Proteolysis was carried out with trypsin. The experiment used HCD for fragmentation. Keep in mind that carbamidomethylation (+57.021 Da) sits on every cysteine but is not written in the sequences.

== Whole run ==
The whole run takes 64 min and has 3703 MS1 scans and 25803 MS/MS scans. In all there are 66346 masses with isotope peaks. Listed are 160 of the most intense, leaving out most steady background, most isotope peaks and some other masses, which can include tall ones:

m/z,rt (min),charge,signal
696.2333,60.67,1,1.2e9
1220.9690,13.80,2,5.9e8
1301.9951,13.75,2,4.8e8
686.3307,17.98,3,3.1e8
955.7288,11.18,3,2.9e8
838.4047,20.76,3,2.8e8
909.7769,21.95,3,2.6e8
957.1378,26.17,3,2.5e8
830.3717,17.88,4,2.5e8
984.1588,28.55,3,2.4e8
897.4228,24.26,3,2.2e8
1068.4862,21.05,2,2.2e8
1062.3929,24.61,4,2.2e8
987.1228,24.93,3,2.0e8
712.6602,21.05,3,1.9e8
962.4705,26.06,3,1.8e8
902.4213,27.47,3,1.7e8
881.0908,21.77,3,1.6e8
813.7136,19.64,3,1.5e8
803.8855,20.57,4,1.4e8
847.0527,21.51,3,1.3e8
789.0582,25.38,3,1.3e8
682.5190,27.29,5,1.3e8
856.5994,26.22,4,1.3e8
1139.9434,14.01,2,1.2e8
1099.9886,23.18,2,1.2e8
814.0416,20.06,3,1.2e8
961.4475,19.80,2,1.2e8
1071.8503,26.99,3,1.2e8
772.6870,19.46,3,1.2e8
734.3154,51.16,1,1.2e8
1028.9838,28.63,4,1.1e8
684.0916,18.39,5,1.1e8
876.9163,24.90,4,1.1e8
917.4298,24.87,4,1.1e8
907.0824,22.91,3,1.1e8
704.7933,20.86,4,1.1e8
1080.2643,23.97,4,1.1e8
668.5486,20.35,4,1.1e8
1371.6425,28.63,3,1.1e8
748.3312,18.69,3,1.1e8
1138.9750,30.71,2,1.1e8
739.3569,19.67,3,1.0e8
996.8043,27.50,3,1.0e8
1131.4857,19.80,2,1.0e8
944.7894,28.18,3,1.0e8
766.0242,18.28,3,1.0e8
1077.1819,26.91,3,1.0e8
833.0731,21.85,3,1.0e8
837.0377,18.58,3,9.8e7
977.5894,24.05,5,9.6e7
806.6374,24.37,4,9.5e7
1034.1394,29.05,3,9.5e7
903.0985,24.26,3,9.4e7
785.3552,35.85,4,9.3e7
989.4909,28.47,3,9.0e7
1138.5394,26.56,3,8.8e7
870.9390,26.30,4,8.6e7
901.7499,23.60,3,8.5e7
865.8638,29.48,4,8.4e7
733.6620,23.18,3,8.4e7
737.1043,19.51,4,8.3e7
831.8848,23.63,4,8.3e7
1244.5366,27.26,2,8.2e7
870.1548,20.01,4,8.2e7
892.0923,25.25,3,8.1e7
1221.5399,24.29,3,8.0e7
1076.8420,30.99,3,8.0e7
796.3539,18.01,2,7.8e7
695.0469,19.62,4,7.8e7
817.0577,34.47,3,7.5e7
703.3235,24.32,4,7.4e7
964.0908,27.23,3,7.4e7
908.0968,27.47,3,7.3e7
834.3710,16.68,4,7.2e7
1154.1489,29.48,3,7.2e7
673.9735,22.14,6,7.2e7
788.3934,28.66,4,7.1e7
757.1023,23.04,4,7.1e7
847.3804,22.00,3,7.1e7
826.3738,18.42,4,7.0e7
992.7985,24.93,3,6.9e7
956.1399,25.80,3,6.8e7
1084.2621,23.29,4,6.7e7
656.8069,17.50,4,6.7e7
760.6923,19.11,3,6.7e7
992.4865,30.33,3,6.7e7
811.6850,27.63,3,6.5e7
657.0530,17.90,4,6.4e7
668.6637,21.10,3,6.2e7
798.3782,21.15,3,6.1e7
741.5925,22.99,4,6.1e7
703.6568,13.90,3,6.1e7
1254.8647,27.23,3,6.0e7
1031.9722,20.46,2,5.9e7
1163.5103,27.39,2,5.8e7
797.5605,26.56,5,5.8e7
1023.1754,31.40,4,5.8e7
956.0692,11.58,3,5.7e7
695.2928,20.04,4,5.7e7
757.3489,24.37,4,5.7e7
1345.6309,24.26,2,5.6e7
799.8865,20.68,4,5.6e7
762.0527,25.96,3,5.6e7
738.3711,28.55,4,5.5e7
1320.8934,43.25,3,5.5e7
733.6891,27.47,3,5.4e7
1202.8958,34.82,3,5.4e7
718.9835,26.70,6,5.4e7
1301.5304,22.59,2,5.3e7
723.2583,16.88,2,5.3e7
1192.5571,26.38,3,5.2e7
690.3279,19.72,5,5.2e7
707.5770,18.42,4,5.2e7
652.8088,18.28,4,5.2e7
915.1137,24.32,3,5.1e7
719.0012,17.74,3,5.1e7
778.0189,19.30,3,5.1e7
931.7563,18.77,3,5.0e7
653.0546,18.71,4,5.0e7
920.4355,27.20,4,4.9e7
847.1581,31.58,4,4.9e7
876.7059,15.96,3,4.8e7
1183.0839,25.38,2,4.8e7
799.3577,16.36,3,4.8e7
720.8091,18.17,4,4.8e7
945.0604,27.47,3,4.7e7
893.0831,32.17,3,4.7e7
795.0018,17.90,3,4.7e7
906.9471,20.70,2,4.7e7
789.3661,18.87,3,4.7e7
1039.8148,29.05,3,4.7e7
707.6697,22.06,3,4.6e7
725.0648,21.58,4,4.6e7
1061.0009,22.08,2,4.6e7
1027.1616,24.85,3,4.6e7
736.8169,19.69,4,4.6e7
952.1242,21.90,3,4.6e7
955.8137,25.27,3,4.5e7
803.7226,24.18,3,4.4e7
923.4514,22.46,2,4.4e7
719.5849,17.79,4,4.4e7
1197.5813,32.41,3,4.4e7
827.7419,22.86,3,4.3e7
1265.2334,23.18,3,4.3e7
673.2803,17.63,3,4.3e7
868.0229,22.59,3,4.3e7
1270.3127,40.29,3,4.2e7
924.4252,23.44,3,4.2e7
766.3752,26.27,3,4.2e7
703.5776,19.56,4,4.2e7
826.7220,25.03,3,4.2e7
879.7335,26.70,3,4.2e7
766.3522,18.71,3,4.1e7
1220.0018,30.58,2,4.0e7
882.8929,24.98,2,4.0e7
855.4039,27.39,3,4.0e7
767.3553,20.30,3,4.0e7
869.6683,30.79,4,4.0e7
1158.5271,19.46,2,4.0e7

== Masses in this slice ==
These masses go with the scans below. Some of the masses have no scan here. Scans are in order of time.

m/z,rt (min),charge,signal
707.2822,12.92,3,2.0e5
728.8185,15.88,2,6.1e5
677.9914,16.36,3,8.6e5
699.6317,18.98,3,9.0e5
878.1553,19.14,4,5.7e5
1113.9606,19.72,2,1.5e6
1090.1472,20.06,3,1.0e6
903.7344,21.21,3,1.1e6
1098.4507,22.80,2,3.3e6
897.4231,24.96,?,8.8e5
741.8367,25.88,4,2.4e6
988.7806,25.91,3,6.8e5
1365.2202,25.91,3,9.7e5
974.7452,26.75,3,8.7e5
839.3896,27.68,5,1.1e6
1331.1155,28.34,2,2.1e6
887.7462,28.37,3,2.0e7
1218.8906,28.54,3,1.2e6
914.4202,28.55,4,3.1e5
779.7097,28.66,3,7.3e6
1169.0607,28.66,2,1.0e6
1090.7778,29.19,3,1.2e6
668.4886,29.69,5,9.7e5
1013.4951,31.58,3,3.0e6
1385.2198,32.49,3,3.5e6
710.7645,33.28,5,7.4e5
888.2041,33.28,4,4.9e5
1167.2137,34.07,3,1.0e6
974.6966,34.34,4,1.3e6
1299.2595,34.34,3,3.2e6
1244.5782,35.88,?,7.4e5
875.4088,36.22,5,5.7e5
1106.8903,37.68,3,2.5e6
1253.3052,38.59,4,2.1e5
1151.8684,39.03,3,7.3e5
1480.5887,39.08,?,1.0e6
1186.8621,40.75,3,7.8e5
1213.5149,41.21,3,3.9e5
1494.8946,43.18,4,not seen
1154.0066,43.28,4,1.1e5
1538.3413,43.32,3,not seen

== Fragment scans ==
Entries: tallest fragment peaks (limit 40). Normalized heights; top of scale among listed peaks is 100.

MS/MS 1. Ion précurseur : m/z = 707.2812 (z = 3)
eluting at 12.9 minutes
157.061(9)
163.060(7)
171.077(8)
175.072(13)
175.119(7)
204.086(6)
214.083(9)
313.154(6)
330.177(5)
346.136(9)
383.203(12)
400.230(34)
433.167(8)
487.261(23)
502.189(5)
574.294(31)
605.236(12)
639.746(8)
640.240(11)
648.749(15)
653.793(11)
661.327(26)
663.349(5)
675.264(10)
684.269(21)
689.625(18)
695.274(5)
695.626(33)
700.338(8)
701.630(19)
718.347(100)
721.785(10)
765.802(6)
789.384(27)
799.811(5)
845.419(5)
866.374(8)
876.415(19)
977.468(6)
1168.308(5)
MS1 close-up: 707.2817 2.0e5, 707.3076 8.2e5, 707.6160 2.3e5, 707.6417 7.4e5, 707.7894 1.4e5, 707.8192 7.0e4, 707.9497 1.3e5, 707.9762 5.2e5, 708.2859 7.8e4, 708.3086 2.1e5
Top candidate: (pyro)-QGHHSSSDSSSSSSDSDTDVK, toss-up
Ions assigned: y8 (866.374)

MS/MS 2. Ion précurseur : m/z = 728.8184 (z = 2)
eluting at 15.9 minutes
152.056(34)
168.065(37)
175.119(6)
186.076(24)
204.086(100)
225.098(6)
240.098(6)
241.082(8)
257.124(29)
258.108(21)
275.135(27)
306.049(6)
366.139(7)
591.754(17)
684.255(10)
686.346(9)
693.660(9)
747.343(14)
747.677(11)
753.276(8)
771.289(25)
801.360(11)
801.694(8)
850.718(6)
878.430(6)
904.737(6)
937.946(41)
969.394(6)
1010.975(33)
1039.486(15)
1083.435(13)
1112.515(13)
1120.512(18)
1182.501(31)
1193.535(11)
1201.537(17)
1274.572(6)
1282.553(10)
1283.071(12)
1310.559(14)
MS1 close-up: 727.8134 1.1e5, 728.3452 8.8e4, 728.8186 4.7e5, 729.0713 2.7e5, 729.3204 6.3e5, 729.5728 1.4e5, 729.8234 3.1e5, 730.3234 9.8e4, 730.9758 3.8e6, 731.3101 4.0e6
Top candidate: HSTENDSPTNVQQ, near certain
Ions assigned: b11 (1182.501), y2-H2O (257.124), y2 (275.135), b7 (771.289), y2-NH3 (258.108), b11(2+) (591.754), b12 (1310.559), b10 (1083.435), b6 (684.255), y6 (686.346), b7-H2O (753.276), b9 (969.394), b2 (225.098)

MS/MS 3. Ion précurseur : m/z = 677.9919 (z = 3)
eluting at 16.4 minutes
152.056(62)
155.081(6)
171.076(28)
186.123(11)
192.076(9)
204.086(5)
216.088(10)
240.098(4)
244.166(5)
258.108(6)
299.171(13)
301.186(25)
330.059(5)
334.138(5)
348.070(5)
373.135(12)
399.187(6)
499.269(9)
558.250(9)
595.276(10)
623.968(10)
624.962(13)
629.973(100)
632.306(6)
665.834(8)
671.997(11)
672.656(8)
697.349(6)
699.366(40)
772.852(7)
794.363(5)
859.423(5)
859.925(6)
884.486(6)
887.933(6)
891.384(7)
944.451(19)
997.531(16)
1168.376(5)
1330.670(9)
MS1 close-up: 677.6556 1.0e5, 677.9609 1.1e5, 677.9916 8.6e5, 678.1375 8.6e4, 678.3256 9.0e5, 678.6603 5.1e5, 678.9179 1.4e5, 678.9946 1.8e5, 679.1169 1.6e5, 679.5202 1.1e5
Top candidate: GSP(ox)GSDGKP(ox)GYP(ox)GKP(ox)GLDGPK, toss-up
Ions assigned: y19(3+) (629.973), y7 (699.366), y3 (301.186), y19(2+) (944.451), y10 (997.531), internal-GKP(ox) (299.171), internal-P(ox)GSD (373.135), y10(2+) (499.269), y13 (1330.670), internal-P(ox)GSDGK (558.250), y13(2+) (665.834), y17(2+) M+1 (859.925), b3 (258.108), y4-NH3 (399.187), internal-P(ox)GYP(ox)GK (632.306), y18(2+) (887.933), y9 (884.486), internal-P(ox)GY (334.138), y17(2+) (859.423), y2 (244.166), b3-H2O (240.098)

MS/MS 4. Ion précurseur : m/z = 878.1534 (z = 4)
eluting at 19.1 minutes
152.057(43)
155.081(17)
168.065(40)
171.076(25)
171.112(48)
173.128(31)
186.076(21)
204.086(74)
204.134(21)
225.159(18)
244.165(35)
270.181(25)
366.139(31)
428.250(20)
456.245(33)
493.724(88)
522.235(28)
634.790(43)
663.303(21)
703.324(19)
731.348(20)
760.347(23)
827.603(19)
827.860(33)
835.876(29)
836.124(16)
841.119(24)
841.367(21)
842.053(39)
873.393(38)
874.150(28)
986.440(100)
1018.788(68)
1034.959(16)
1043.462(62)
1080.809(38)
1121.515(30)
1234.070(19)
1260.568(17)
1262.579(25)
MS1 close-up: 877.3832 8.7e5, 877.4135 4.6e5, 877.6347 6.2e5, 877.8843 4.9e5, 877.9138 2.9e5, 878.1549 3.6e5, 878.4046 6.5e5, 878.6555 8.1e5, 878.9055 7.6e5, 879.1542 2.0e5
Top candidate: GLVGEP(ox)GP(ox)AGSKGESGNKGEP(ox)GSAGP(ox)QGP(ox)P(ox)GPSGEEGK, long shot
Ions assigned: y10 (986.440), y10(2+) (493.724), y33(3+) (1018.788), y11 (1043.462), b2 (171.112), b28(3+) (842.053), y9 (873.393), y35(3+) (1080.809), b5 (456.245), y11(2+) (522.235), internal-P(ox)G (171.076), b28(2+) (1262.579), b3 (270.181), y8 (760.347), y2 (204.134), a5 (428.250), y7 (703.324), b27(2+) (1234.070), internal-GP (155.081)

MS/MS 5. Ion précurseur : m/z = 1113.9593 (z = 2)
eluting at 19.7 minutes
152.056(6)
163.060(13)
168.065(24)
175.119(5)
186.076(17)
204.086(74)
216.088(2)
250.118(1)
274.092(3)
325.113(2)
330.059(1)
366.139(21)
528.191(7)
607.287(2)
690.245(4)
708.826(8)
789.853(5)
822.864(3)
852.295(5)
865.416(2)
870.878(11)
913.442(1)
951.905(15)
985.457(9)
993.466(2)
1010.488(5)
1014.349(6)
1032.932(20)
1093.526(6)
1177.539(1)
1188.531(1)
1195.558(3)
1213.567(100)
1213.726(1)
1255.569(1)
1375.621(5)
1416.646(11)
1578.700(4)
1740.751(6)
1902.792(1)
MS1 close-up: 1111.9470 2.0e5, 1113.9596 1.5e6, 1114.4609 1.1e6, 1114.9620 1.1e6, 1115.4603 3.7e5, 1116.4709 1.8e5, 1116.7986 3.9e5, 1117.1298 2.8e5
Top candidate: unassigned

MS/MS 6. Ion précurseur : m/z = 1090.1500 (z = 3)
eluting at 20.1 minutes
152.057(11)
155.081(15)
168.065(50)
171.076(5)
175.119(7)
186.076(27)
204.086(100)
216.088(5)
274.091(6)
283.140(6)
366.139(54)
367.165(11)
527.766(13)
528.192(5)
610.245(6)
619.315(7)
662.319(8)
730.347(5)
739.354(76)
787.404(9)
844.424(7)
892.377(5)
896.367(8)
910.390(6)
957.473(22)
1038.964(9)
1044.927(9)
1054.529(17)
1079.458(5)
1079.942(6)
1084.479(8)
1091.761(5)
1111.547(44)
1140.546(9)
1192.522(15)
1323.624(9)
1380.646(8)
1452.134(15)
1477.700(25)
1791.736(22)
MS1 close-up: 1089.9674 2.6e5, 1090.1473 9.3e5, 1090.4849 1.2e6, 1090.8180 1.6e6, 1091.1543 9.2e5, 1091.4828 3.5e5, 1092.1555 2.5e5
Top candidate: GPAGPP(ox)GGP(ox)GDKGDP(ox)GEDGQPGPDGPP(ox)GPAGTTGQR, long shot
Ions assigned: y16(2+) (739.354), y12 (1111.547), y16 (1477.700), y10 (957.473), b20 (1791.736), y11 (1054.529), b14 (1192.522), b2 (155.081), y11(2+) (527.766), y8 (787.404), y14 (1323.624), y22(2+) (1038.964), b20(2+) (896.367), y14(2+) (662.319), precursor-NH3(3+) (1084.479), y15 (1380.646), y1 (175.119), y6 (619.315), y9 (844.424), b4 (283.140), b24(2+) (1079.458), internal-P(ox)G (171.076), y16-H2O(2+) (730.347), b11 (892.377)

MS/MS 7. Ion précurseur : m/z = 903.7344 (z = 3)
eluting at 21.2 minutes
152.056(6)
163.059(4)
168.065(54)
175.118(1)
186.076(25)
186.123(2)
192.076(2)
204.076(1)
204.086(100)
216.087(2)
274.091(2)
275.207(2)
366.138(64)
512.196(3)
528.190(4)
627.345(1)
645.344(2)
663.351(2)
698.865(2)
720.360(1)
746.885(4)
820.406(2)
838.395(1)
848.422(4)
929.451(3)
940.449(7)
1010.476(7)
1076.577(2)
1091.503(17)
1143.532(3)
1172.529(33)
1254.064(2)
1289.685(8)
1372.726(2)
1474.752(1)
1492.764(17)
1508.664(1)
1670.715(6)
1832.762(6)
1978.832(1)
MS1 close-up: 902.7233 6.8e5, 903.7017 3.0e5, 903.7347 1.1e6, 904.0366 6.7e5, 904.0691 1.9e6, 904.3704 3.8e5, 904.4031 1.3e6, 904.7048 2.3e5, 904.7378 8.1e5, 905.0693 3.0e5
Top candidate: NVTAQICIDKK, glycosylated (about 1420 Da of glycan, composition uncertain), very likely
Ions assigned: HexNAc oxonium (204.086), HexHexNAc oxonium (366.138), HexNAc-2H2O oxonium (168.065), HexNAc-H2O oxonium (186.076), Y1 (1492.764), Y5(2+) (1091.503), Y0 (1289.685), Y4(2+) (1010.476), Y1(2+) (746.885), Y2(2+) (848.422), Hex2HexNAc oxonium (528.190), Y3(2+) (929.451), y5-H2O (645.344), a2 (186.123), y5 (663.351), y2 (275.207), y9 (1076.577), b6 (627.345)

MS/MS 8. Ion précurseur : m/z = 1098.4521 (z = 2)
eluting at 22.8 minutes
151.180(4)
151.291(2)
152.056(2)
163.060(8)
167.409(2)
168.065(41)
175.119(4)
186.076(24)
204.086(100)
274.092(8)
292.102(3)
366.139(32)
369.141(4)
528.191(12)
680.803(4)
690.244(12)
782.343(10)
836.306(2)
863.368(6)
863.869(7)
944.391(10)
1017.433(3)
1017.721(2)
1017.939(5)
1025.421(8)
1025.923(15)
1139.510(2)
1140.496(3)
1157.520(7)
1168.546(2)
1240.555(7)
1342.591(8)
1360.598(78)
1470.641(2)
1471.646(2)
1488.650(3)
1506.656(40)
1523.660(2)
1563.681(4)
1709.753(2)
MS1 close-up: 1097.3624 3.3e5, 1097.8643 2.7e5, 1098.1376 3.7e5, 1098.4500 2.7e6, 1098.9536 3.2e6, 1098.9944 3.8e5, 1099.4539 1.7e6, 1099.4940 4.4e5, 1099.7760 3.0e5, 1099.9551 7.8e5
Top candidate: unidentified

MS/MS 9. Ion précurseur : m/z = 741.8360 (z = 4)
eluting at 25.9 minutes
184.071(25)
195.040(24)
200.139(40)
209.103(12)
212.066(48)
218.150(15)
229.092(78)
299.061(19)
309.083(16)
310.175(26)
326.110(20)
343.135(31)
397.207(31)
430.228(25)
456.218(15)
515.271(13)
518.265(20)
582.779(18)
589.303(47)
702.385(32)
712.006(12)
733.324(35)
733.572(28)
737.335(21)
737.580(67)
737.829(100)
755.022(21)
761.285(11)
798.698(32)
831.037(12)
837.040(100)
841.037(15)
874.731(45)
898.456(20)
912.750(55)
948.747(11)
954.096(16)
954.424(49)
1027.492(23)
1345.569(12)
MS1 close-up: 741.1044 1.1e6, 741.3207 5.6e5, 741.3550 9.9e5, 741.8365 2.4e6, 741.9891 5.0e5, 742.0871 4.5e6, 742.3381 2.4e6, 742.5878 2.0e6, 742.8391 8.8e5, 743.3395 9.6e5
Top candidate: NNNIDMEVERPSNSEAHETDTAISYK, very likely
Ions assigned: precursor-NH3(4+) M+1 (737.829), y22(3+) (837.040), b2 (229.092), precursor-NH3(4+) (737.580), y24(3+) (912.750), b2-NH3 (212.066), y23(3+) (874.731), y21(3+) (798.698), b3 (343.135), y3 (397.207), y2 (310.175), y9 (1027.492), y20(3+) (755.022), precursor-H2O(4+) (737.335), y8 (898.456), b3-NH3 (326.110), y10(2+) (582.779), b4 (456.218), y19(3+) (712.006), internal-AH (209.103)

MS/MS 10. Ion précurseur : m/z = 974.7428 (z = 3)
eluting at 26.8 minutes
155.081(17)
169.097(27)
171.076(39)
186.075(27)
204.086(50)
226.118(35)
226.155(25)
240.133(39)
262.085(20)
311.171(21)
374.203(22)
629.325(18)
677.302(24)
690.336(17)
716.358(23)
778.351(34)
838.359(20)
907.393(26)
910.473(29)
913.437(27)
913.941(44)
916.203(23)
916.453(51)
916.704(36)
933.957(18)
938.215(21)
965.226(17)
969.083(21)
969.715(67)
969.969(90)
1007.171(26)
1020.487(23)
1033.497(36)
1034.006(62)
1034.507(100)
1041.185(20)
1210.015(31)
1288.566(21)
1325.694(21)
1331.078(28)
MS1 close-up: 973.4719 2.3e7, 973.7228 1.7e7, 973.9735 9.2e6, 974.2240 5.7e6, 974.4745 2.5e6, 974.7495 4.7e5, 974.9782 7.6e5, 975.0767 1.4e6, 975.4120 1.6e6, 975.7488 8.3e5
Top candidate: CTSGVDNAIDCHQGQCVLETSGPTCR, toss-up
Ions assigned: y7 (778.351), y24(2+) (1331.078), y8 (907.393), y6 (677.302), y9 (1020.487), b2 (262.085)

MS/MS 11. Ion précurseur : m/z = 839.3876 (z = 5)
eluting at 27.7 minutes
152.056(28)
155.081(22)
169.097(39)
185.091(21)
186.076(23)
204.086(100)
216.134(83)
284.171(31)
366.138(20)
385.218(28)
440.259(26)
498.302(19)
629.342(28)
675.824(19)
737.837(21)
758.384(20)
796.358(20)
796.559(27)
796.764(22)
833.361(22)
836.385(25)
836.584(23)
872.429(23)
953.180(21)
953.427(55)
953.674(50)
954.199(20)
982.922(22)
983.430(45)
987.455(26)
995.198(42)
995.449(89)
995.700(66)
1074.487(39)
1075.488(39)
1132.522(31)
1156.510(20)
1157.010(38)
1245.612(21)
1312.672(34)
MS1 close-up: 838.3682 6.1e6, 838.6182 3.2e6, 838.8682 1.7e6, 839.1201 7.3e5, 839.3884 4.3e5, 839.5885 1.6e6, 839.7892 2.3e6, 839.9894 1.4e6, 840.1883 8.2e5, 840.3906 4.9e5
Top candidate: SKPAPSESAGYGIPLKDGDEKTDEEAEGPYSDNEMLTHK, very likely
Ions assigned: b2 (216.134), y26(3+) (983.430), y9 M+1 (1075.488), y9 (1074.487), b12 (1132.522), y2 (284.171), y3 (385.218), y5 (629.342), y8 (987.455), y7 (872.429), b13 (1245.612), y6 (758.384), y14(2+) (796.358), y4 (498.302)

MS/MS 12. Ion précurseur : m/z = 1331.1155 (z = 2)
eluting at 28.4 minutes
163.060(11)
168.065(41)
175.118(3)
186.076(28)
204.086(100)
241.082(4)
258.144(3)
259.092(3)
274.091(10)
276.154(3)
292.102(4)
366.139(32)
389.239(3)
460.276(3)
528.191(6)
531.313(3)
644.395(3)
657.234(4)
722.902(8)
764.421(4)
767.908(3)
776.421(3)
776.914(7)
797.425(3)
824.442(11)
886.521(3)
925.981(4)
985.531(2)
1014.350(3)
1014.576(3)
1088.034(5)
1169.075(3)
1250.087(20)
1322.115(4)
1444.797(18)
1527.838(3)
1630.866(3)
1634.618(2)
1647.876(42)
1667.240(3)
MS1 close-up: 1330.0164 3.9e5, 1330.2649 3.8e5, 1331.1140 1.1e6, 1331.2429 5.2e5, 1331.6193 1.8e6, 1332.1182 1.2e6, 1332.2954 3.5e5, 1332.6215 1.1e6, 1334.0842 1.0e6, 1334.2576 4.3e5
Top candidate: NSTKQEILAALEK with an N-glycan of about 1216 Da, composition not settled, very likely
Ions assigned: HexNAc oxonium (204.086), Y1 (1647.876), HexNAc-2H2O oxonium (168.065), HexHexNAc oxonium (366.139), HexNAc-H2O oxonium (186.076), Y0 (1444.797), Y1(2+) (824.442), Y0(2+) (722.902), Hex2HexNAc oxonium (528.191), Y4(2+) (1088.034), Y2(2+) (925.981), y2 (276.154), y6 (644.395), y9 (1014.576), y5 (531.313), y8 (886.521), y4 (460.276), y2-H2O (258.144), y3 (389.239), b9 (985.531)

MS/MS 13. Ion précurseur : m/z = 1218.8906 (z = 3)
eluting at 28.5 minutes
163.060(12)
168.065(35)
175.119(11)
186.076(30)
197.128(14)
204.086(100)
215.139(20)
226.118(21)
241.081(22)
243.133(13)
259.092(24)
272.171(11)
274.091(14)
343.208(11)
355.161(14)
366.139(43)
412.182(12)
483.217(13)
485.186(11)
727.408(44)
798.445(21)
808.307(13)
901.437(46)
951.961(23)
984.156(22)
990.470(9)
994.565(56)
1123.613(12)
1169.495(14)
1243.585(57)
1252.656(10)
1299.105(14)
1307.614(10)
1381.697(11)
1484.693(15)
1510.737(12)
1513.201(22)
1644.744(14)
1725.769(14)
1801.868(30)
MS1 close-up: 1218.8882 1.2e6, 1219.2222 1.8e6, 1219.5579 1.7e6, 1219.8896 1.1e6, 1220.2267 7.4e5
Top candidate: ELEEEGPQEQPEEEVTPGHEEEEPVAPSTVAPR, near certain
Ions assigned: y23(2+) (1243.585), y10 (994.565), y17(2+) (901.437), y7 (727.408), y17 (1801.868), internal-EE (259.092), y18(2+) (951.961), internal-EE-H2O (241.081), y28(2+) (1513.201), y8 (798.445), internal-PQ (226.118), a2 (215.139), y27(2+) (1484.693), y24-NH3(2+) (1299.105), b10 (1169.495), internal-PQE (355.161), internal-PV (197.128), b2 (243.133), internal-PQEQ (483.217), internal-EGPQ (412.182), y11 (1123.613), y14 (1510.737), y2 (272.171), internal-PEEE (485.186), y1 (175.119), y13 (1381.697), y3 (343.208), y24(2+) (1307.614), y12 (1252.656)

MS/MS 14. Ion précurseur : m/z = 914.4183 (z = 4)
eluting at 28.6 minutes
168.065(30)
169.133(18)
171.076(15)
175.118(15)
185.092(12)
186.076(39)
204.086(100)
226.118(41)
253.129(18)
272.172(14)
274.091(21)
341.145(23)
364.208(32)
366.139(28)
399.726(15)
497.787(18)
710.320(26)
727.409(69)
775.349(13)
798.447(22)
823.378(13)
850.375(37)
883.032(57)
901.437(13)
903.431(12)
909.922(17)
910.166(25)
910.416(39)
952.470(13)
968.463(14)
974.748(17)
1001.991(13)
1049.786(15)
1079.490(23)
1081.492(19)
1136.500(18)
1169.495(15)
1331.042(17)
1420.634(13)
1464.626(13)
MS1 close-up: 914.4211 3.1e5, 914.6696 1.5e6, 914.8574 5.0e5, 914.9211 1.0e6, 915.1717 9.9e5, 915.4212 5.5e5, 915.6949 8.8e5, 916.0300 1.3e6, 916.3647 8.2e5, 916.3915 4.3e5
The same neutral mass as scan 13, at another charge and at about the same time. The peaks in common include that scan's b10, y1, y2, y7, y8 and y17(2+).
Top candidate: ELEEEGPQEQPEEEVTPGHEEEEPVAPSTVAPR, toss-up
Ions assigned: y7 (727.409), precursor-NH3(4+) M+1 (910.416), y7(2+) (364.208), precursor-NH3(4+) (910.166), y8 (798.447), y10(2+) (497.787), b23(2+) (1331.042), precursor-H2O(4+) (909.922), y8(2+) (399.726), b10 (1169.495), y1 (175.118), y2 (272.172), y17(2+) (901.437), b26(2+) (1464.626)

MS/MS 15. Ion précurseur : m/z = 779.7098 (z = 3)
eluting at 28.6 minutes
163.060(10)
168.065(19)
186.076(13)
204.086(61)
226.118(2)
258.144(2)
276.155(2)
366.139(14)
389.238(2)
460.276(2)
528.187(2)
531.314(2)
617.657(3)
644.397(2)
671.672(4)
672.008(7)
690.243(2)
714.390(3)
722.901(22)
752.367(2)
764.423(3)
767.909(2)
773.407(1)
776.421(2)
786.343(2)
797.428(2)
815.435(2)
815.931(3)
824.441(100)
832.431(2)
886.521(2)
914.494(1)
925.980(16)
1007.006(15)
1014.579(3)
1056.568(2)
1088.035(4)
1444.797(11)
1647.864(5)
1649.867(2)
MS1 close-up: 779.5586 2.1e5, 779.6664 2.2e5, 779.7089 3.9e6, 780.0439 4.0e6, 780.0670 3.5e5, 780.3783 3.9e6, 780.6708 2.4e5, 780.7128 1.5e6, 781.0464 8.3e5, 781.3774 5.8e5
Top candidate: N(HexNAc2Hex3)STKQEILAALEK, very likely
Ions assigned: Y1(2+) (824.441), HexNAc oxonium (204.086), Y0(2+) (722.901), HexNAc-2H2O oxonium (168.065), Y2(2+) (925.980), Y3(2+) (1007.006), HexHexNAc oxonium (366.139), HexNAc-H2O oxonium (186.076), Y0 (1444.797), Y3(3+) M+1 (672.008), Y1 (1647.864), Y3(3+) (671.672), Y4(2+) (1088.035), Y2(3+) (617.657), y9 (1014.579), y2-H2O (258.144), y6 (644.397), y2 (276.155), y4 (460.276), y5 (531.314), Hex2HexNAc oxonium (528.187), y8 (886.521), y3 (389.238), b10 (1056.568), b8 (914.494)

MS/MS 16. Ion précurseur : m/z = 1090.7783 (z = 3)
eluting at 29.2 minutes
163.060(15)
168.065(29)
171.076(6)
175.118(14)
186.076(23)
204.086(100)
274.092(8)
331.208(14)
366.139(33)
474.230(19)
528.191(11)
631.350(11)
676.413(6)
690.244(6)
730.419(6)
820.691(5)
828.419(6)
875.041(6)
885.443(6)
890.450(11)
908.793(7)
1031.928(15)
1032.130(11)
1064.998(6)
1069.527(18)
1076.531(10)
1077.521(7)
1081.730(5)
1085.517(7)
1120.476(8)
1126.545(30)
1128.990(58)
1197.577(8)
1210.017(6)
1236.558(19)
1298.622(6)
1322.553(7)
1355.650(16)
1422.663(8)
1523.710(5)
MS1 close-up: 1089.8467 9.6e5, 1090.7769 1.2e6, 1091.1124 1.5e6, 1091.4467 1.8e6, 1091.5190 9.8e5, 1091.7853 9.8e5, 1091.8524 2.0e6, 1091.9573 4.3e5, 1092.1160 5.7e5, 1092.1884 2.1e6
Top candidate: QCNQTSVCWCVNSVGVR with an N-glycan of about 1216 Da, composition not settled, very likely
Ions assigned: HexNAc oxonium (204.086), Y1(2+) (1128.990), HexHexNAc oxonium (366.139), HexNAc-2H2O oxonium (168.065), HexNAc-H2O oxonium (186.076), y10 (1236.558), y1 (175.118), y3 (331.208), y8 (890.450), Hex2HexNAc oxonium (528.191), y6 (631.350), y9 (1076.531), y12 (1422.663), y7 (730.419), Y2(3+) (820.691), y13 (1523.710)

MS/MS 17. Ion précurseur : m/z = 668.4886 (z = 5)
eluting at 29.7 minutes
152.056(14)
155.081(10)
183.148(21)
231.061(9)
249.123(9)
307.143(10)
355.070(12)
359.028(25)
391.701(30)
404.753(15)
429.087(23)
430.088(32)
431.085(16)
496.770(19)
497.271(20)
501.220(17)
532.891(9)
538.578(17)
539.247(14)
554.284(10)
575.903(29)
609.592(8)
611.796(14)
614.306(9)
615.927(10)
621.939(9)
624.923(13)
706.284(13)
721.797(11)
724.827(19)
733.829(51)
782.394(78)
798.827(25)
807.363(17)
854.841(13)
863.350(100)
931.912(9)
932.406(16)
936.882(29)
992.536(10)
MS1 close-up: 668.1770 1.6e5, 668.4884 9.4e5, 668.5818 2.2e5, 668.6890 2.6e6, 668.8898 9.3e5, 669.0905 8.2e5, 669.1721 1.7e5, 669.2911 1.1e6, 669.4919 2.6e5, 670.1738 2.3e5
Top candidate: GPPQQHGHHNEFDDEFEDDDPLPAIGHCK, very likely
Ions assigned: b15(2+) (863.350), y7 (782.394), y13(2+) (733.829), y7(2+) (391.701), b16(2+) (936.882), b15(3+) (575.903), b14(2+) (798.827), y9(2+) M+1 (497.271), y9(2+) (496.770), y13-H2O(2+) (724.827), y14(2+) (807.363), y4 (501.220), y14(3+) (538.578), y11(2+) (611.796), b16(3+) (624.923), b15-NH3(2+) (854.841), b18(3+) (706.284), y2 (307.143), y10(2+) (554.284), b2 (155.081), y9 (992.536), b14(3+) (532.891), internal-DD (231.061), y5 (614.306)

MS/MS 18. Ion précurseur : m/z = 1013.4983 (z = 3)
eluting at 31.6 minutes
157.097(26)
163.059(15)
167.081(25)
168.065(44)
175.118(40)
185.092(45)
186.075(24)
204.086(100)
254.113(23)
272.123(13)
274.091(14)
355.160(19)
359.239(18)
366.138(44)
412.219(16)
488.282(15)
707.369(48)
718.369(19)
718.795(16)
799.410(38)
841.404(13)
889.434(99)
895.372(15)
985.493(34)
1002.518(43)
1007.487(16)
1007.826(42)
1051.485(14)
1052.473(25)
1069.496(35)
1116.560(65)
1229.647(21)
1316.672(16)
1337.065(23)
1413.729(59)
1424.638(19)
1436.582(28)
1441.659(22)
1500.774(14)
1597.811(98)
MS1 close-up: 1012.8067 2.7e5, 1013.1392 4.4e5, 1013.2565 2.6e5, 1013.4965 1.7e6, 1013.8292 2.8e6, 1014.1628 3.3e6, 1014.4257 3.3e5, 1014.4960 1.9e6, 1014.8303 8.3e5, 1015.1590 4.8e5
Top candidate: QEKPSSPSPMPSSTPSPSLNLGNTEEAIR, near certain
Ions assigned: y8 (889.434), y15 (1597.811), y10 (1116.560), y13 (1413.729), y13(2+) (707.369), b3-NH3(2+) (185.092), y9 (1002.518), precursor-NH3(3+) (1007.826), y1 (175.118), y15(2+) (799.410), b10 (1069.496), y19(2+) (985.493), b10-NH3 (1052.473), internal-PSS-H2O (254.113), b14 (1441.659), y11 (1229.647), b14-NH3 (1424.638), y6 (718.369), y3 (359.239), internal-PSLN (412.219), precursor-H2O(3+) (1007.487), y12 (1316.672), y4 (488.282), y14 (1500.774), b10-H2O (1051.485), b8 (841.404), internal-PSS (272.123)

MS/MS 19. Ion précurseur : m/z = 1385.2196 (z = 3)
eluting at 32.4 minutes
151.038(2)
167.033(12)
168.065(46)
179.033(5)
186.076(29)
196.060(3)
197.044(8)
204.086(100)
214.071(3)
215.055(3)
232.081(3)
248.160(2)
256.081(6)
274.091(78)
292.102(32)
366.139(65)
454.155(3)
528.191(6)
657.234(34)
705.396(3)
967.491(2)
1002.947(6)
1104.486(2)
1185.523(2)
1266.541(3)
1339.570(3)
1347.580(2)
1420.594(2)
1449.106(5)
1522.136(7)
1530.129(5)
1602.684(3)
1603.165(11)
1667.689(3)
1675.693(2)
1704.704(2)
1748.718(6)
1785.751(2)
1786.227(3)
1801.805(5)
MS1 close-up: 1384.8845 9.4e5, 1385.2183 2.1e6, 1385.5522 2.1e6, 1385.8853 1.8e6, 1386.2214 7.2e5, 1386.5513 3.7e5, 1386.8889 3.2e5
Top candidate: TAVN(HexNAc4Hex5Fuc1NeuAc2)CSSDFDACLITK selected as M+1, very likely
Ions assigned: HexNAc oxonium (204.086), NeuAc-H2O oxonium (274.091), HexHexNAc oxonium (366.139), HexNAc-2H2O oxonium (168.065), HexHexNAcNeuAc oxonium (657.234), NeuAc oxonium (292.102), HexNAc-H2O oxonium (186.076), Hex2HexNAc oxonium (528.191), Y1(2+) (1002.947), Y0 (1801.805), Y4(2+) (1266.541), y6 (705.396), y2 (248.160), Y2(2+) (1104.486), Y5(2+) (1347.580), Y3(2+) (1185.523), y8 (967.491)

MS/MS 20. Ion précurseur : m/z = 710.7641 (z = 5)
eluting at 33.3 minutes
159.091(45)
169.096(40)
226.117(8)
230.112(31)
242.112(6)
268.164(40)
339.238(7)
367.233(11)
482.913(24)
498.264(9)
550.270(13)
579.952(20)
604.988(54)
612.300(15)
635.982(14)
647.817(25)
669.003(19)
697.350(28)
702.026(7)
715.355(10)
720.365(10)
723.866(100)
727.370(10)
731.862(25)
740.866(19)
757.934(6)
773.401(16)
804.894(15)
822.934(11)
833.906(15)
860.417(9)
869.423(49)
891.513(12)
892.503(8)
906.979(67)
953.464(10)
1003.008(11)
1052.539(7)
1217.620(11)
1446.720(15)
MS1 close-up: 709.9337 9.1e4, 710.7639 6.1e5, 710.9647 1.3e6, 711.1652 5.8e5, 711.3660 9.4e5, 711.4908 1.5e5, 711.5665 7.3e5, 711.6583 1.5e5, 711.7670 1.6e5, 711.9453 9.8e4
Top candidate: KINNAHTIGCNAVSWAPAVVPGSLIDHPSGQKPN, very likely
Ions assigned: y14(2+) (723.866), y18(2+) (906.979), y18(3+) (604.988), b16(2+) (869.423), immonium W (159.091), internal-AP (169.096), internal-PAV (268.164), y2 (230.112), b13(2+) (697.350), b14-H2O(2+) (731.862), b12(2+) (647.817), y14(3+) (482.913), b16(3+) (579.952), b14(2+) (740.866), b19(3+) (669.003), y15(2+) (773.401), b11(2+) (612.300), b15(2+) (833.906), y14 (1446.720), b18(3+) (635.982), y16(2+) (822.934), internal-PAVV (367.233), b19(2+) (1003.008), b18(2+) (953.464), y7 (727.370), y14-NH3(2+) (715.355), internal-PSGQK (498.264), b16-H2O(2+) (860.417), b8 (892.503), b20(3+) (702.026), b20(2+) (1052.539), internal-PGS (242.112)

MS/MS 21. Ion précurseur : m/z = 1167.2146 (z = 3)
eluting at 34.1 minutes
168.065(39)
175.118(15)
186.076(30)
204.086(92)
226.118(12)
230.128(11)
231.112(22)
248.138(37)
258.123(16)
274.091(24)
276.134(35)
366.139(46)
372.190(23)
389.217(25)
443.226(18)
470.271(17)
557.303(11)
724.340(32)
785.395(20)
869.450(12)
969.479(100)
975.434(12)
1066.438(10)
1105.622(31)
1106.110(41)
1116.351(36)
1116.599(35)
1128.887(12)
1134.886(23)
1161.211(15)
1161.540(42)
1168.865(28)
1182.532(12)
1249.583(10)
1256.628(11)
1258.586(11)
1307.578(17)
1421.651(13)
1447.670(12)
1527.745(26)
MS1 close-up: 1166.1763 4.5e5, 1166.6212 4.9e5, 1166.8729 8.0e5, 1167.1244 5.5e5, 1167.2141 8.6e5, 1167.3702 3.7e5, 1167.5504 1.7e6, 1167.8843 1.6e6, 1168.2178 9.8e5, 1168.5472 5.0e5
Top candidate: QFIAAQNLGPASGHGTPASS(ph)PSSSSLPSPMSPTPR, toss-up; else QFIAAQNLGPASGHGTPAS(ph)SPSSSSLPSPMSPTPR, long shot
The peaks do not settle the modification site.
Ions assigned under the best match: y9 (969.479), precursor-NH3(3+) (1161.540), a2 (248.138), b2 (276.134), y15 (1527.745), b3 (389.217), b3-NH3 (372.190), y7 (785.395), b4-NH3 (443.226), y4 (470.271), y27(2+) (1307.578), b2-H2O (258.123), precursor-H2O(3+) (1161.211), y1 (175.118), b8-NH3 (869.450), y19(2+) (975.434), internal-GPA (226.118), y5 (557.303), y12 (1256.628), y27-H3PO4(2+) (1258.586)

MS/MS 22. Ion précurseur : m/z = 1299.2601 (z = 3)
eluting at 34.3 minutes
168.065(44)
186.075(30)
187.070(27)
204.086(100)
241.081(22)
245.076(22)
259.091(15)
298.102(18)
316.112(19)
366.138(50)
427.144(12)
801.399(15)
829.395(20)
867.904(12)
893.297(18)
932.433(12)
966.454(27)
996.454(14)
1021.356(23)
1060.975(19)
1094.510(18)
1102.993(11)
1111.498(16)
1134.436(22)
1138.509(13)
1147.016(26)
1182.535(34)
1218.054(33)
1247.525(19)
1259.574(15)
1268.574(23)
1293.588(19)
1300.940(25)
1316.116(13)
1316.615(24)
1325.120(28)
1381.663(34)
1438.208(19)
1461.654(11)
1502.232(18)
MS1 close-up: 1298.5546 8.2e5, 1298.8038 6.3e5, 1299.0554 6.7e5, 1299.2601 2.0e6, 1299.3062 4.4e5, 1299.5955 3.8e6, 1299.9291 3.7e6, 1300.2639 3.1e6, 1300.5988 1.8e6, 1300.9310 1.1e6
Top candidate: RAACEQLHQQQQQQQEETAAATLLLQGEEEGEED, very likely
Ions assigned: b24(2+) (1381.663), b20(2+) (1182.535), b21(2+) (1218.054), b23(2+) (1325.120), internal-GE (187.070), b8 (966.454), b19(2+) (1147.016), b23-NH3(2+) (1316.615), b22(2+) (1268.574), y9 (1021.356), y2-H2O (245.076), internal-EE-H2O (241.081), y10 (1134.436), b7 (829.395), y11 (1247.525), b25(2+) (1438.208), internal-GEE (316.112), b17(2+) (1060.975), precursor-NH3(3+) (1293.588), internal-GEE-H2O (298.102), y8 (893.297), b26(2+) (1502.232), b9 (1094.510), b18(2+) (1111.498), internal-EE (259.091), b22-H2O(2+) (1259.574), a7 (801.399), b16(2+) (996.454), b23-H2O(2+) (1316.116), b19-NH3(2+) (1138.509), b14(2+) (867.904), b18-NH3(2+) (1102.993), y13 (1461.654)

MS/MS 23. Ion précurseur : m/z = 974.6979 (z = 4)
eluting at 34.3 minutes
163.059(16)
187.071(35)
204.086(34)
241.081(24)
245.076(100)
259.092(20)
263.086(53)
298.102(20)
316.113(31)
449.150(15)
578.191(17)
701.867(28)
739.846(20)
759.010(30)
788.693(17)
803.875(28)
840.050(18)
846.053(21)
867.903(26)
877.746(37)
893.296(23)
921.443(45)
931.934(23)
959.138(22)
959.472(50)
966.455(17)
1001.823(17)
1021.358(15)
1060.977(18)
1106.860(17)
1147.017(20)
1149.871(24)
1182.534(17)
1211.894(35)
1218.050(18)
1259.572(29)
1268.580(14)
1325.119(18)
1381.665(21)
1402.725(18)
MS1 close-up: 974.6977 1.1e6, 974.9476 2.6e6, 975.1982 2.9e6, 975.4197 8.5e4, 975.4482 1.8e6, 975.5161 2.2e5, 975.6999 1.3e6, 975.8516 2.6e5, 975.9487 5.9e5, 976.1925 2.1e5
Same neutral mass as scan 22, in a different charge state and at about the same time. The peaks in common include that scan's b19(2+), b20(2+), b21(2+), b22(2+), b23(2+), b24(2+), y8 and y9.
Top candidate: RAACEQLHQQQQQQQEETAAATLLLQGEEEGEED, near certain
Ions assigned: y2-H2O (245.076), y2 (263.086), b25(3+) M+1 (959.472), b24(3+) (921.443), internal-GE (187.071), b32(3+) (1211.894), internal-GEE (316.113), b22-H2O(2+) (1259.572), b13(2+) (803.875), b14(2+) (867.903), b30(3+) (1149.871), internal-EE-H2O (241.081), y8 (893.296), b15(2+) (931.934), b25(3+) (959.138), b24(2+) (1381.665), b22(3+) (846.053), internal-EE (259.092), internal-GEE-H2O (298.102), b12(2+) (739.846), b19(2+) (1147.017), b17(2+) (1060.977), b21(2+) (1218.050), b23(2+) (1325.119), b29(3+) (1106.860), b26(3+) (1001.823), b8 (966.455), b20(3+) (788.693), y5 (578.191), b20(2+) (1182.534), y9 (1021.358), y4 (449.150), b22(2+) (1268.580)

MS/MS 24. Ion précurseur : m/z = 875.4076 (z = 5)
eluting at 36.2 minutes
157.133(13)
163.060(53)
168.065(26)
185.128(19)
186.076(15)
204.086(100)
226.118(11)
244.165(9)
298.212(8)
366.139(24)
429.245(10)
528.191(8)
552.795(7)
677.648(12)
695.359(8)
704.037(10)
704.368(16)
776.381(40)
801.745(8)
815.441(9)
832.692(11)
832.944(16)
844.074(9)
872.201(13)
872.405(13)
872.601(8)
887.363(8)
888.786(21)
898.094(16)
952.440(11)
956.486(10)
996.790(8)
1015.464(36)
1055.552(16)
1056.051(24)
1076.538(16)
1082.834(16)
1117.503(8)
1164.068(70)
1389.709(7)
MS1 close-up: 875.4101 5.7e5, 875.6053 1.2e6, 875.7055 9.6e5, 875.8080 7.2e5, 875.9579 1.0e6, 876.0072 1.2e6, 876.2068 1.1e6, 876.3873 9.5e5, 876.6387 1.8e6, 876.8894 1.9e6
Top candidate: ENSRPMGDQIQEPESEHGSEPDFLHNPQMQISWLGQPK, toss-up
Ions assigned: y4 (429.245), y7 (815.441), y2 (244.165), b8 (887.363)

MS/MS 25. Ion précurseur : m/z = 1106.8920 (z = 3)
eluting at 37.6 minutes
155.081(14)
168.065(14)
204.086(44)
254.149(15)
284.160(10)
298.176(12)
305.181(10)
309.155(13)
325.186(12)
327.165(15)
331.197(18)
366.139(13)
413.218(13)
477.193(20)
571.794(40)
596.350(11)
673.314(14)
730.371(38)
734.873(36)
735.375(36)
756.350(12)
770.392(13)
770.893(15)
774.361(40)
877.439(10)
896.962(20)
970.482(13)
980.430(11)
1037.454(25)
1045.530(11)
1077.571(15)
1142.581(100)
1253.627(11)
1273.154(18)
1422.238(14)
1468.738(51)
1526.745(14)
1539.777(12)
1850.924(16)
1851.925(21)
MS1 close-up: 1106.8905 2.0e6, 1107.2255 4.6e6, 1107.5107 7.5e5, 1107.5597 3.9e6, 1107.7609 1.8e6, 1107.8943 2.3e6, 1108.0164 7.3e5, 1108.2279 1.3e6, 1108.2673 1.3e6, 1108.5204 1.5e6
Top candidate: SSSSQPVTPVSPVWSPGVAPTQPPAFPTSNPSK, very likely
Ions assigned: y11 (1142.581), y14 (1468.738), b8 (774.361), y11(2+) (571.794), y7 (730.371), y14(2+) M+1 (735.375), y14(2+) (734.873), b19 M+1 (1851.925), y18(2+) (896.962), b5 (477.193), y25(2+) (1273.154), y3 (331.197), b19 (1850.924), internal-PTQ (327.165), internal-PGV (254.149), y15(2+) M+1 (770.893), internal-PG (155.081), b7 (673.314), b15 (1526.745), b10 (970.482), y15(2+) (770.392), internal-PPAF (413.218), internal-PTQ-H2O (309.155), y15 (1539.777), b8-H2O (756.350), internal-PVT (298.176), internal-QPV (325.186), y10 (1045.530), b13 (1253.627), internal-PVS (284.160), y8 (877.439)

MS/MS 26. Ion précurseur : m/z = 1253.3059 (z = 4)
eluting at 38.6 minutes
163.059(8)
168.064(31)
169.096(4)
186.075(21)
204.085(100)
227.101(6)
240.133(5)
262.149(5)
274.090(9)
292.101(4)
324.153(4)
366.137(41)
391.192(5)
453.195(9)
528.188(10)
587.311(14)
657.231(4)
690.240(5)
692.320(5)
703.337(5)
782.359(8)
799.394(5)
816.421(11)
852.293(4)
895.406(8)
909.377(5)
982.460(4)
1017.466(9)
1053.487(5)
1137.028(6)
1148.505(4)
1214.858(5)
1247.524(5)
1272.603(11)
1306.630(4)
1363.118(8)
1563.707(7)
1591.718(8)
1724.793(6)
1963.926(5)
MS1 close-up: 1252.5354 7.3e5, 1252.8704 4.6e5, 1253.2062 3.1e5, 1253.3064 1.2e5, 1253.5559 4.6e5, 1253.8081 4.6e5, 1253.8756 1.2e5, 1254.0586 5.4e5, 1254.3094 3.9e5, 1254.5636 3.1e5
Top candidate: no peptide assigned

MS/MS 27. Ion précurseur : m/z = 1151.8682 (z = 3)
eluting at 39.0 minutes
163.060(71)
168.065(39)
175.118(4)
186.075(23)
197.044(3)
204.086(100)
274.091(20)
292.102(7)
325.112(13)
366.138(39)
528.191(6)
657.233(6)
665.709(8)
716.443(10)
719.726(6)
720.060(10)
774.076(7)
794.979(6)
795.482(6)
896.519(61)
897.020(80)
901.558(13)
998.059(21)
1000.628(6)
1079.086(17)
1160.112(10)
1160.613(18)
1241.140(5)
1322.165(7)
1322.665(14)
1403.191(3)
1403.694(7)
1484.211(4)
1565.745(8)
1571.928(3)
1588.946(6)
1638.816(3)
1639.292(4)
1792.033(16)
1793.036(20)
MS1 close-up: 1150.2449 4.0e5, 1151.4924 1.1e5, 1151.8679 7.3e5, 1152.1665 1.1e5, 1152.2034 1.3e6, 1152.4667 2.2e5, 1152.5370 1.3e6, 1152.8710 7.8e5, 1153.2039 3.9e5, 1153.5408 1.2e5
Top candidate: LNFTLVGKPLLAFR with an N-glycan of about 1865 Da, composition not settled, very likely
Ions assigned: HexNAc oxonium (204.086), Y1(2+) M+1 (897.020), Y1(2+) (896.519), HexNAc-2H2O oxonium (168.065), HexHexNAc oxonium (366.138), HexNAc-H2O oxonium (186.075), Y2(2+) (998.059), Y1 M+1 (1793.036), Y4(2+) M+1 (1160.613), Y3(2+) (1079.086), Y1 (1792.033), y8 (901.558), Y3(3+) M+1 (720.060), Y4(2+) (1160.112), y6 (716.443), Y2(3+) (665.709), Y0(2+) M+1 (795.482), y9 (1000.628), Hex2HexNAc oxonium (528.191), Y0(2+) (794.979), Y0 (1588.946), Y3(3+) (719.726), Y5(2+) (1241.140), y1 (175.118)

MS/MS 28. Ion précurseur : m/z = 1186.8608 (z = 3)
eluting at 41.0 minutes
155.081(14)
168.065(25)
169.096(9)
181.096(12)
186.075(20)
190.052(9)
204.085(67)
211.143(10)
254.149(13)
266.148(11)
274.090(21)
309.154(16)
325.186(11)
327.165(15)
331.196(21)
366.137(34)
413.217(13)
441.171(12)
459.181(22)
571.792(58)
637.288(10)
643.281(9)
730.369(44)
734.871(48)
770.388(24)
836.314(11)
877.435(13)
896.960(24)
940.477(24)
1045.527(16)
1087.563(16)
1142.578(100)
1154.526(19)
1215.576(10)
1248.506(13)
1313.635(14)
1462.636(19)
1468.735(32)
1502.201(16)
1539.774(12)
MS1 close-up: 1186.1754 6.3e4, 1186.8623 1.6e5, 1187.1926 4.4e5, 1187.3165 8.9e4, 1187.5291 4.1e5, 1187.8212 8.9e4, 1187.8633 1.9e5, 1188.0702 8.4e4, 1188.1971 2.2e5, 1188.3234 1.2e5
Top candidate: S(ph)SSSQPVT(ph)PVS(ph)PVWSPGVAPTQPPAFPTSNPSK, long shot; else SSSS(ph)QPVT(ph)PVS(ph)PVWSPGVAPTQPPAFPTSNPSK, long shot; else SS(ph)SSQPVT(ph)PVS(ph)PVWSPGVAPTQPPAFPTSNPSK, long shot; else SSS(ph)SQPVT(ph)PVS(ph)PVWSPGVAPTQPPAFPTSNPSK, long shot
The peaks do not settle the modification site.
Ions assigned under the best match: y11 (1142.578), y11(2+) (571.792), y14(2+) (734.871), y7 (730.369), y14 (1468.735), y15(2+) (770.388), y19(2+) (940.477), y18(2+) (896.960), b5-H3PO4 (459.181), y3 (331.196), y10 (1045.527), internal-PTQ-H2O (309.154), internal-PTQ (327.165), internal-PG (155.081), internal-PGV (254.149), y8 (877.435), internal-PPAF (413.217), y15 (1539.774), internal-QPV (325.186), internal-PPA (266.148), b8-H3PO4 (836.314), internal-AP (169.096)

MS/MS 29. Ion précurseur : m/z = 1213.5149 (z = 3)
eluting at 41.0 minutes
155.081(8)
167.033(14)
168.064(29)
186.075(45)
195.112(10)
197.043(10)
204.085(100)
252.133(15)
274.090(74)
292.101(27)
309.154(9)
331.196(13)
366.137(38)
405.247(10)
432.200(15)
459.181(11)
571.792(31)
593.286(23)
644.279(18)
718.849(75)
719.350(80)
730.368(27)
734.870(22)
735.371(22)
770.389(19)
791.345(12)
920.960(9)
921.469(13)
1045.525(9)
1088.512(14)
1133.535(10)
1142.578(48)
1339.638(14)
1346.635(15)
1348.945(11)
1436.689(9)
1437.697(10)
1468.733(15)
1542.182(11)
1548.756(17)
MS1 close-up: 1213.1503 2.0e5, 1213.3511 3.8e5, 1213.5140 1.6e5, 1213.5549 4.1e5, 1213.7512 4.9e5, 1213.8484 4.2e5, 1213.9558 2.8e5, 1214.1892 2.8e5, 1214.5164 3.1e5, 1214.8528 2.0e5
Top candidate: S(ph)SSSQPVT(ph)PVS(ph)PVWS(ph)PGVAPTQPPAFPTSNPSK, long shot; else SSSS(ph)QPVT(ph)PVS(ph)PVWS(ph)PGVAPTQPPAFPTSNPSK, long shot; else SS(ph)SSQPVT(ph)PVS(ph)PVWS(ph)PGVAPTQPPAFPTSNPSK, long shot; else SSS(ph)SQPVT(ph)PVS(ph)PVWS(ph)PGVAPTQPPAFPTSNPSK, long shot
The peaks do not settle the modification site.
Ions assigned under the best match: y11 (1142.578), y11(2+) (571.792), y7 (730.368), y14(2+) M+1 (735.371), y14(2+) (734.870), y15(2+) (770.389), y14 (1468.733), y3 (331.196), b5-H3PO4 (459.181), y10 (1045.525)

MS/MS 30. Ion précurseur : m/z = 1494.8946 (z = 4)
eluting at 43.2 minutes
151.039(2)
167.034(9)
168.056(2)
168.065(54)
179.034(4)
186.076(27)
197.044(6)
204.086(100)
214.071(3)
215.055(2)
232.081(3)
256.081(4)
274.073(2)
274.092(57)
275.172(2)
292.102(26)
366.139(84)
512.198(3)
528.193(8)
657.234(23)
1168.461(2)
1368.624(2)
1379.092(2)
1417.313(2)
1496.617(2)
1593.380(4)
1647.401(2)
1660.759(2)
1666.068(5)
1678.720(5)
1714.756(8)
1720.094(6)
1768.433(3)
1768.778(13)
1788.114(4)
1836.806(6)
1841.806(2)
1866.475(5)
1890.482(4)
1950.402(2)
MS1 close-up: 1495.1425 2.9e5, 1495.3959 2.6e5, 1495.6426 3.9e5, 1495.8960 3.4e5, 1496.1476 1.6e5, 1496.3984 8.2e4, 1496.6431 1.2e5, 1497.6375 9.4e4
Top candidate: no confident match

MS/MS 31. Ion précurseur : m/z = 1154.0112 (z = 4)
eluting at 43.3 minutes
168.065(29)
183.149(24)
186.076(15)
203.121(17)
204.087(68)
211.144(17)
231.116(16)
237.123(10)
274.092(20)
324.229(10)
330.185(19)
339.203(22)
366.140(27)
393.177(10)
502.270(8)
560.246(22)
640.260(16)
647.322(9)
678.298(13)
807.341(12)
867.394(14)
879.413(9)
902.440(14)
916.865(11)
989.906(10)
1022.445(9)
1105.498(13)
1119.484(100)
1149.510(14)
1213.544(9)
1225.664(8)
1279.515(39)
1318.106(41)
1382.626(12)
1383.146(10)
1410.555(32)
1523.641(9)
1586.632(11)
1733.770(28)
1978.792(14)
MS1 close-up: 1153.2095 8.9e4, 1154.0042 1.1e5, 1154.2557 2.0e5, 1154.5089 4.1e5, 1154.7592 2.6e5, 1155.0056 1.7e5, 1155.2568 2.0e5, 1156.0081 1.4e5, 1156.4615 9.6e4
Top candidate: MVVATYTCDQCGAETYQPIQSPTFMPLIMCPSQECQTNR, very likely
Ions assigned: y9 (1119.484), y22(2+) (1318.106), y10 (1279.515), y11 (1410.555), y14 (1733.770), internal-PI-CO (183.149), internal-QPI (339.203), y9(2+) (560.246), b3 (330.185), a2 (203.121), internal-PI (211.144), y10(2+) (640.260), b2 (231.116), y14(2+) (867.394), precursor-H2O(4+) (1149.510), b17 (1978.792), y5 (678.298), y18(2+) (1105.498), y6 (807.341), b14 (1586.632), internal-TYQ (393.177), internal-PLI (324.229), b6-H2O (647.322), y12 (1523.641), b5 (502.270)

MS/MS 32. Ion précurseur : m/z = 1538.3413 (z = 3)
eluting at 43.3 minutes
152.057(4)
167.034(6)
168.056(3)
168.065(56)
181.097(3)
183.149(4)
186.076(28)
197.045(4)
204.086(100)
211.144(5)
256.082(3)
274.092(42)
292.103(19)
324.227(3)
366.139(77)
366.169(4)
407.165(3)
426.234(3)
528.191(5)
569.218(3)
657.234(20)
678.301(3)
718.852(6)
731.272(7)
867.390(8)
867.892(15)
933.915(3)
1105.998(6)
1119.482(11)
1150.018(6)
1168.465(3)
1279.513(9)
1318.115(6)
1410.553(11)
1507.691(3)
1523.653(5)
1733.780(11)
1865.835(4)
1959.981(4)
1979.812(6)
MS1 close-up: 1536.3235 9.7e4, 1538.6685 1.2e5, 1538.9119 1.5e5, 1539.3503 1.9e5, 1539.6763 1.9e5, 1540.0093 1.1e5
The same neutral mass as scan 31, in a different charge state and at about the same time. Recurring here: scan 31's y5, y9, y10, y11, y12, y14, y14(2+) and y22(2+).
Top candidate: MVVATYTCDQCGAETYQPIQSPTFMPLIMCPSQECQTNR, toss-up
Ions assigned: y14(2+) M+1 (867.892), y9 (1119.482), y14 (1733.780), y11 (1410.553), y10 (1279.513), y14(2+) (867.390), y22(2+) (1318.115), y12 (1523.653), y5 (678.301)

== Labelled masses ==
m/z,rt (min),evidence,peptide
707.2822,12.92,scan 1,(pyro)-QGHHSSSDSSSSSSDSDTDVK (uncertain)
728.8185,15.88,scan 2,HSTENDSPTNVQQ
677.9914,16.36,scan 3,GSP(ox)GSDGKP(ox)GYP(ox)GKP(ox)GLDGPK (only a guess)
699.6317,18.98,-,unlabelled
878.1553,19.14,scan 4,GLVGEP(ox)GP(ox)AGSKGESGNKGEP(ox)GSAGP(ox)QGP(ox)P(ox)GPSGEEGK (only a guess)
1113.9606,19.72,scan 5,unlabelled
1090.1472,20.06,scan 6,GPAGPP(ox)GGP(ox)GDKGDP(ox)GEDGQPGPDGPP(ox)GPAGTTGQR (only a guess)
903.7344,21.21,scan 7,NVTAQICIDKK plus an N-glycan near 1420 Da; its composition is open
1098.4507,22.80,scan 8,unlabelled
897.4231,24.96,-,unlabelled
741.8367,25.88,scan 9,NNNIDMEVERPSNSEAHETDTAISYK
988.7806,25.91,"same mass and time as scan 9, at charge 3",NNNIDMEVERPSNSEAHETDTAISYK
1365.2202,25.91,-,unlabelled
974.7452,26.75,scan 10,CTSGVDNAIDCHQGQCVLETSGPTCR (uncertain)
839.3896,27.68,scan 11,SKPAPSESAGYGIPLKDGDEKTDEEAEGPYSDNEMLTHK
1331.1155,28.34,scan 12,NSTKQEILAALEK plus an N-glycan near 1216 Da; its composition is open
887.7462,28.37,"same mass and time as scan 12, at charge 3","NSTKQEILAALEK, glycosylated (about 1216 Da of glycan, composition uncertain)"
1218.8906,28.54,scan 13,ELEEEGPQEQPEEEVTPGHEEEEPVAPSTVAPR
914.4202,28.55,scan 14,ELEEEGPQEQPEEEVTPGHEEEEPVAPSTVAPR (uncertain)
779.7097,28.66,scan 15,N(HexNAc2Hex3)STKQEILAALEK
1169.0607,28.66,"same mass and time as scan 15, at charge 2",N(HexNAc2Hex3)STKQEILAALEK
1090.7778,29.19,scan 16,"QCNQTSVCWCVNSVGVR with an N-glycan of about 1216 Da, composition not settled"
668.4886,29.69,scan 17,GPPQQHGHHNEFDDEFEDDDPLPAIGHCK
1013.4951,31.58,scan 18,QEKPSSPSPMPSSTPSPSLNLGNTEEAIR
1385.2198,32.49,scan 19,TAVN(HexNAc4Hex5Fuc1NeuAc2)CSSDFDACLITK selected as M+1
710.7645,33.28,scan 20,KINNAHTIGCNAVSWAPAVVPGSLIDHPSGQKPN
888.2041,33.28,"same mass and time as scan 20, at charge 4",KINNAHTIGCNAVSWAPAVVPGSLIDHPSGQKPN
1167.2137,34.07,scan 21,QFIAAQNLGPASGHGTPASS(ph)PSSSSLPSPMSPTPR (uncertain)
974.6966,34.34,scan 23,RAACEQLHQQQQQQQEETAAATLLLQGEEEGEED
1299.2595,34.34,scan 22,RAACEQLHQQQQQQQEETAAATLLLQGEEEGEED
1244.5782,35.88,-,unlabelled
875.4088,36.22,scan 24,ENSRPMGDQIQEPESEHGSEPDFLHNPQMQISWLGQPK (uncertain)
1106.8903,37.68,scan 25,SSSSQPVTPVSPVWSPGVAPTQPPAFPTSNPSK
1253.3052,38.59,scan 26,unlabelled
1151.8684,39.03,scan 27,"LNFTLVGKPLLAFR, glycosylated (about 1865 Da of glycan, composition uncertain)"
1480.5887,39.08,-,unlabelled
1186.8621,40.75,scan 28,S(ph)SSSQPVT(ph)PVS(ph)PVWSPGVAPTQPPAFPTSNPSK (only a guess)
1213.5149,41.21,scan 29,S(ph)SSSQPVT(ph)PVS(ph)PVWS(ph)PGVAPTQPPAFPTSNPSK (only a guess)
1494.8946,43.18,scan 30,unlabelled
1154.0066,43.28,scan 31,MVVATYTCDQCGAETYQPIQSPTFMPLIMCPSQECQTNR
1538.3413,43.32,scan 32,MVVATYTCDQCGAETYQPIQSPTFMPLIMCPSQECQTNR (uncertain)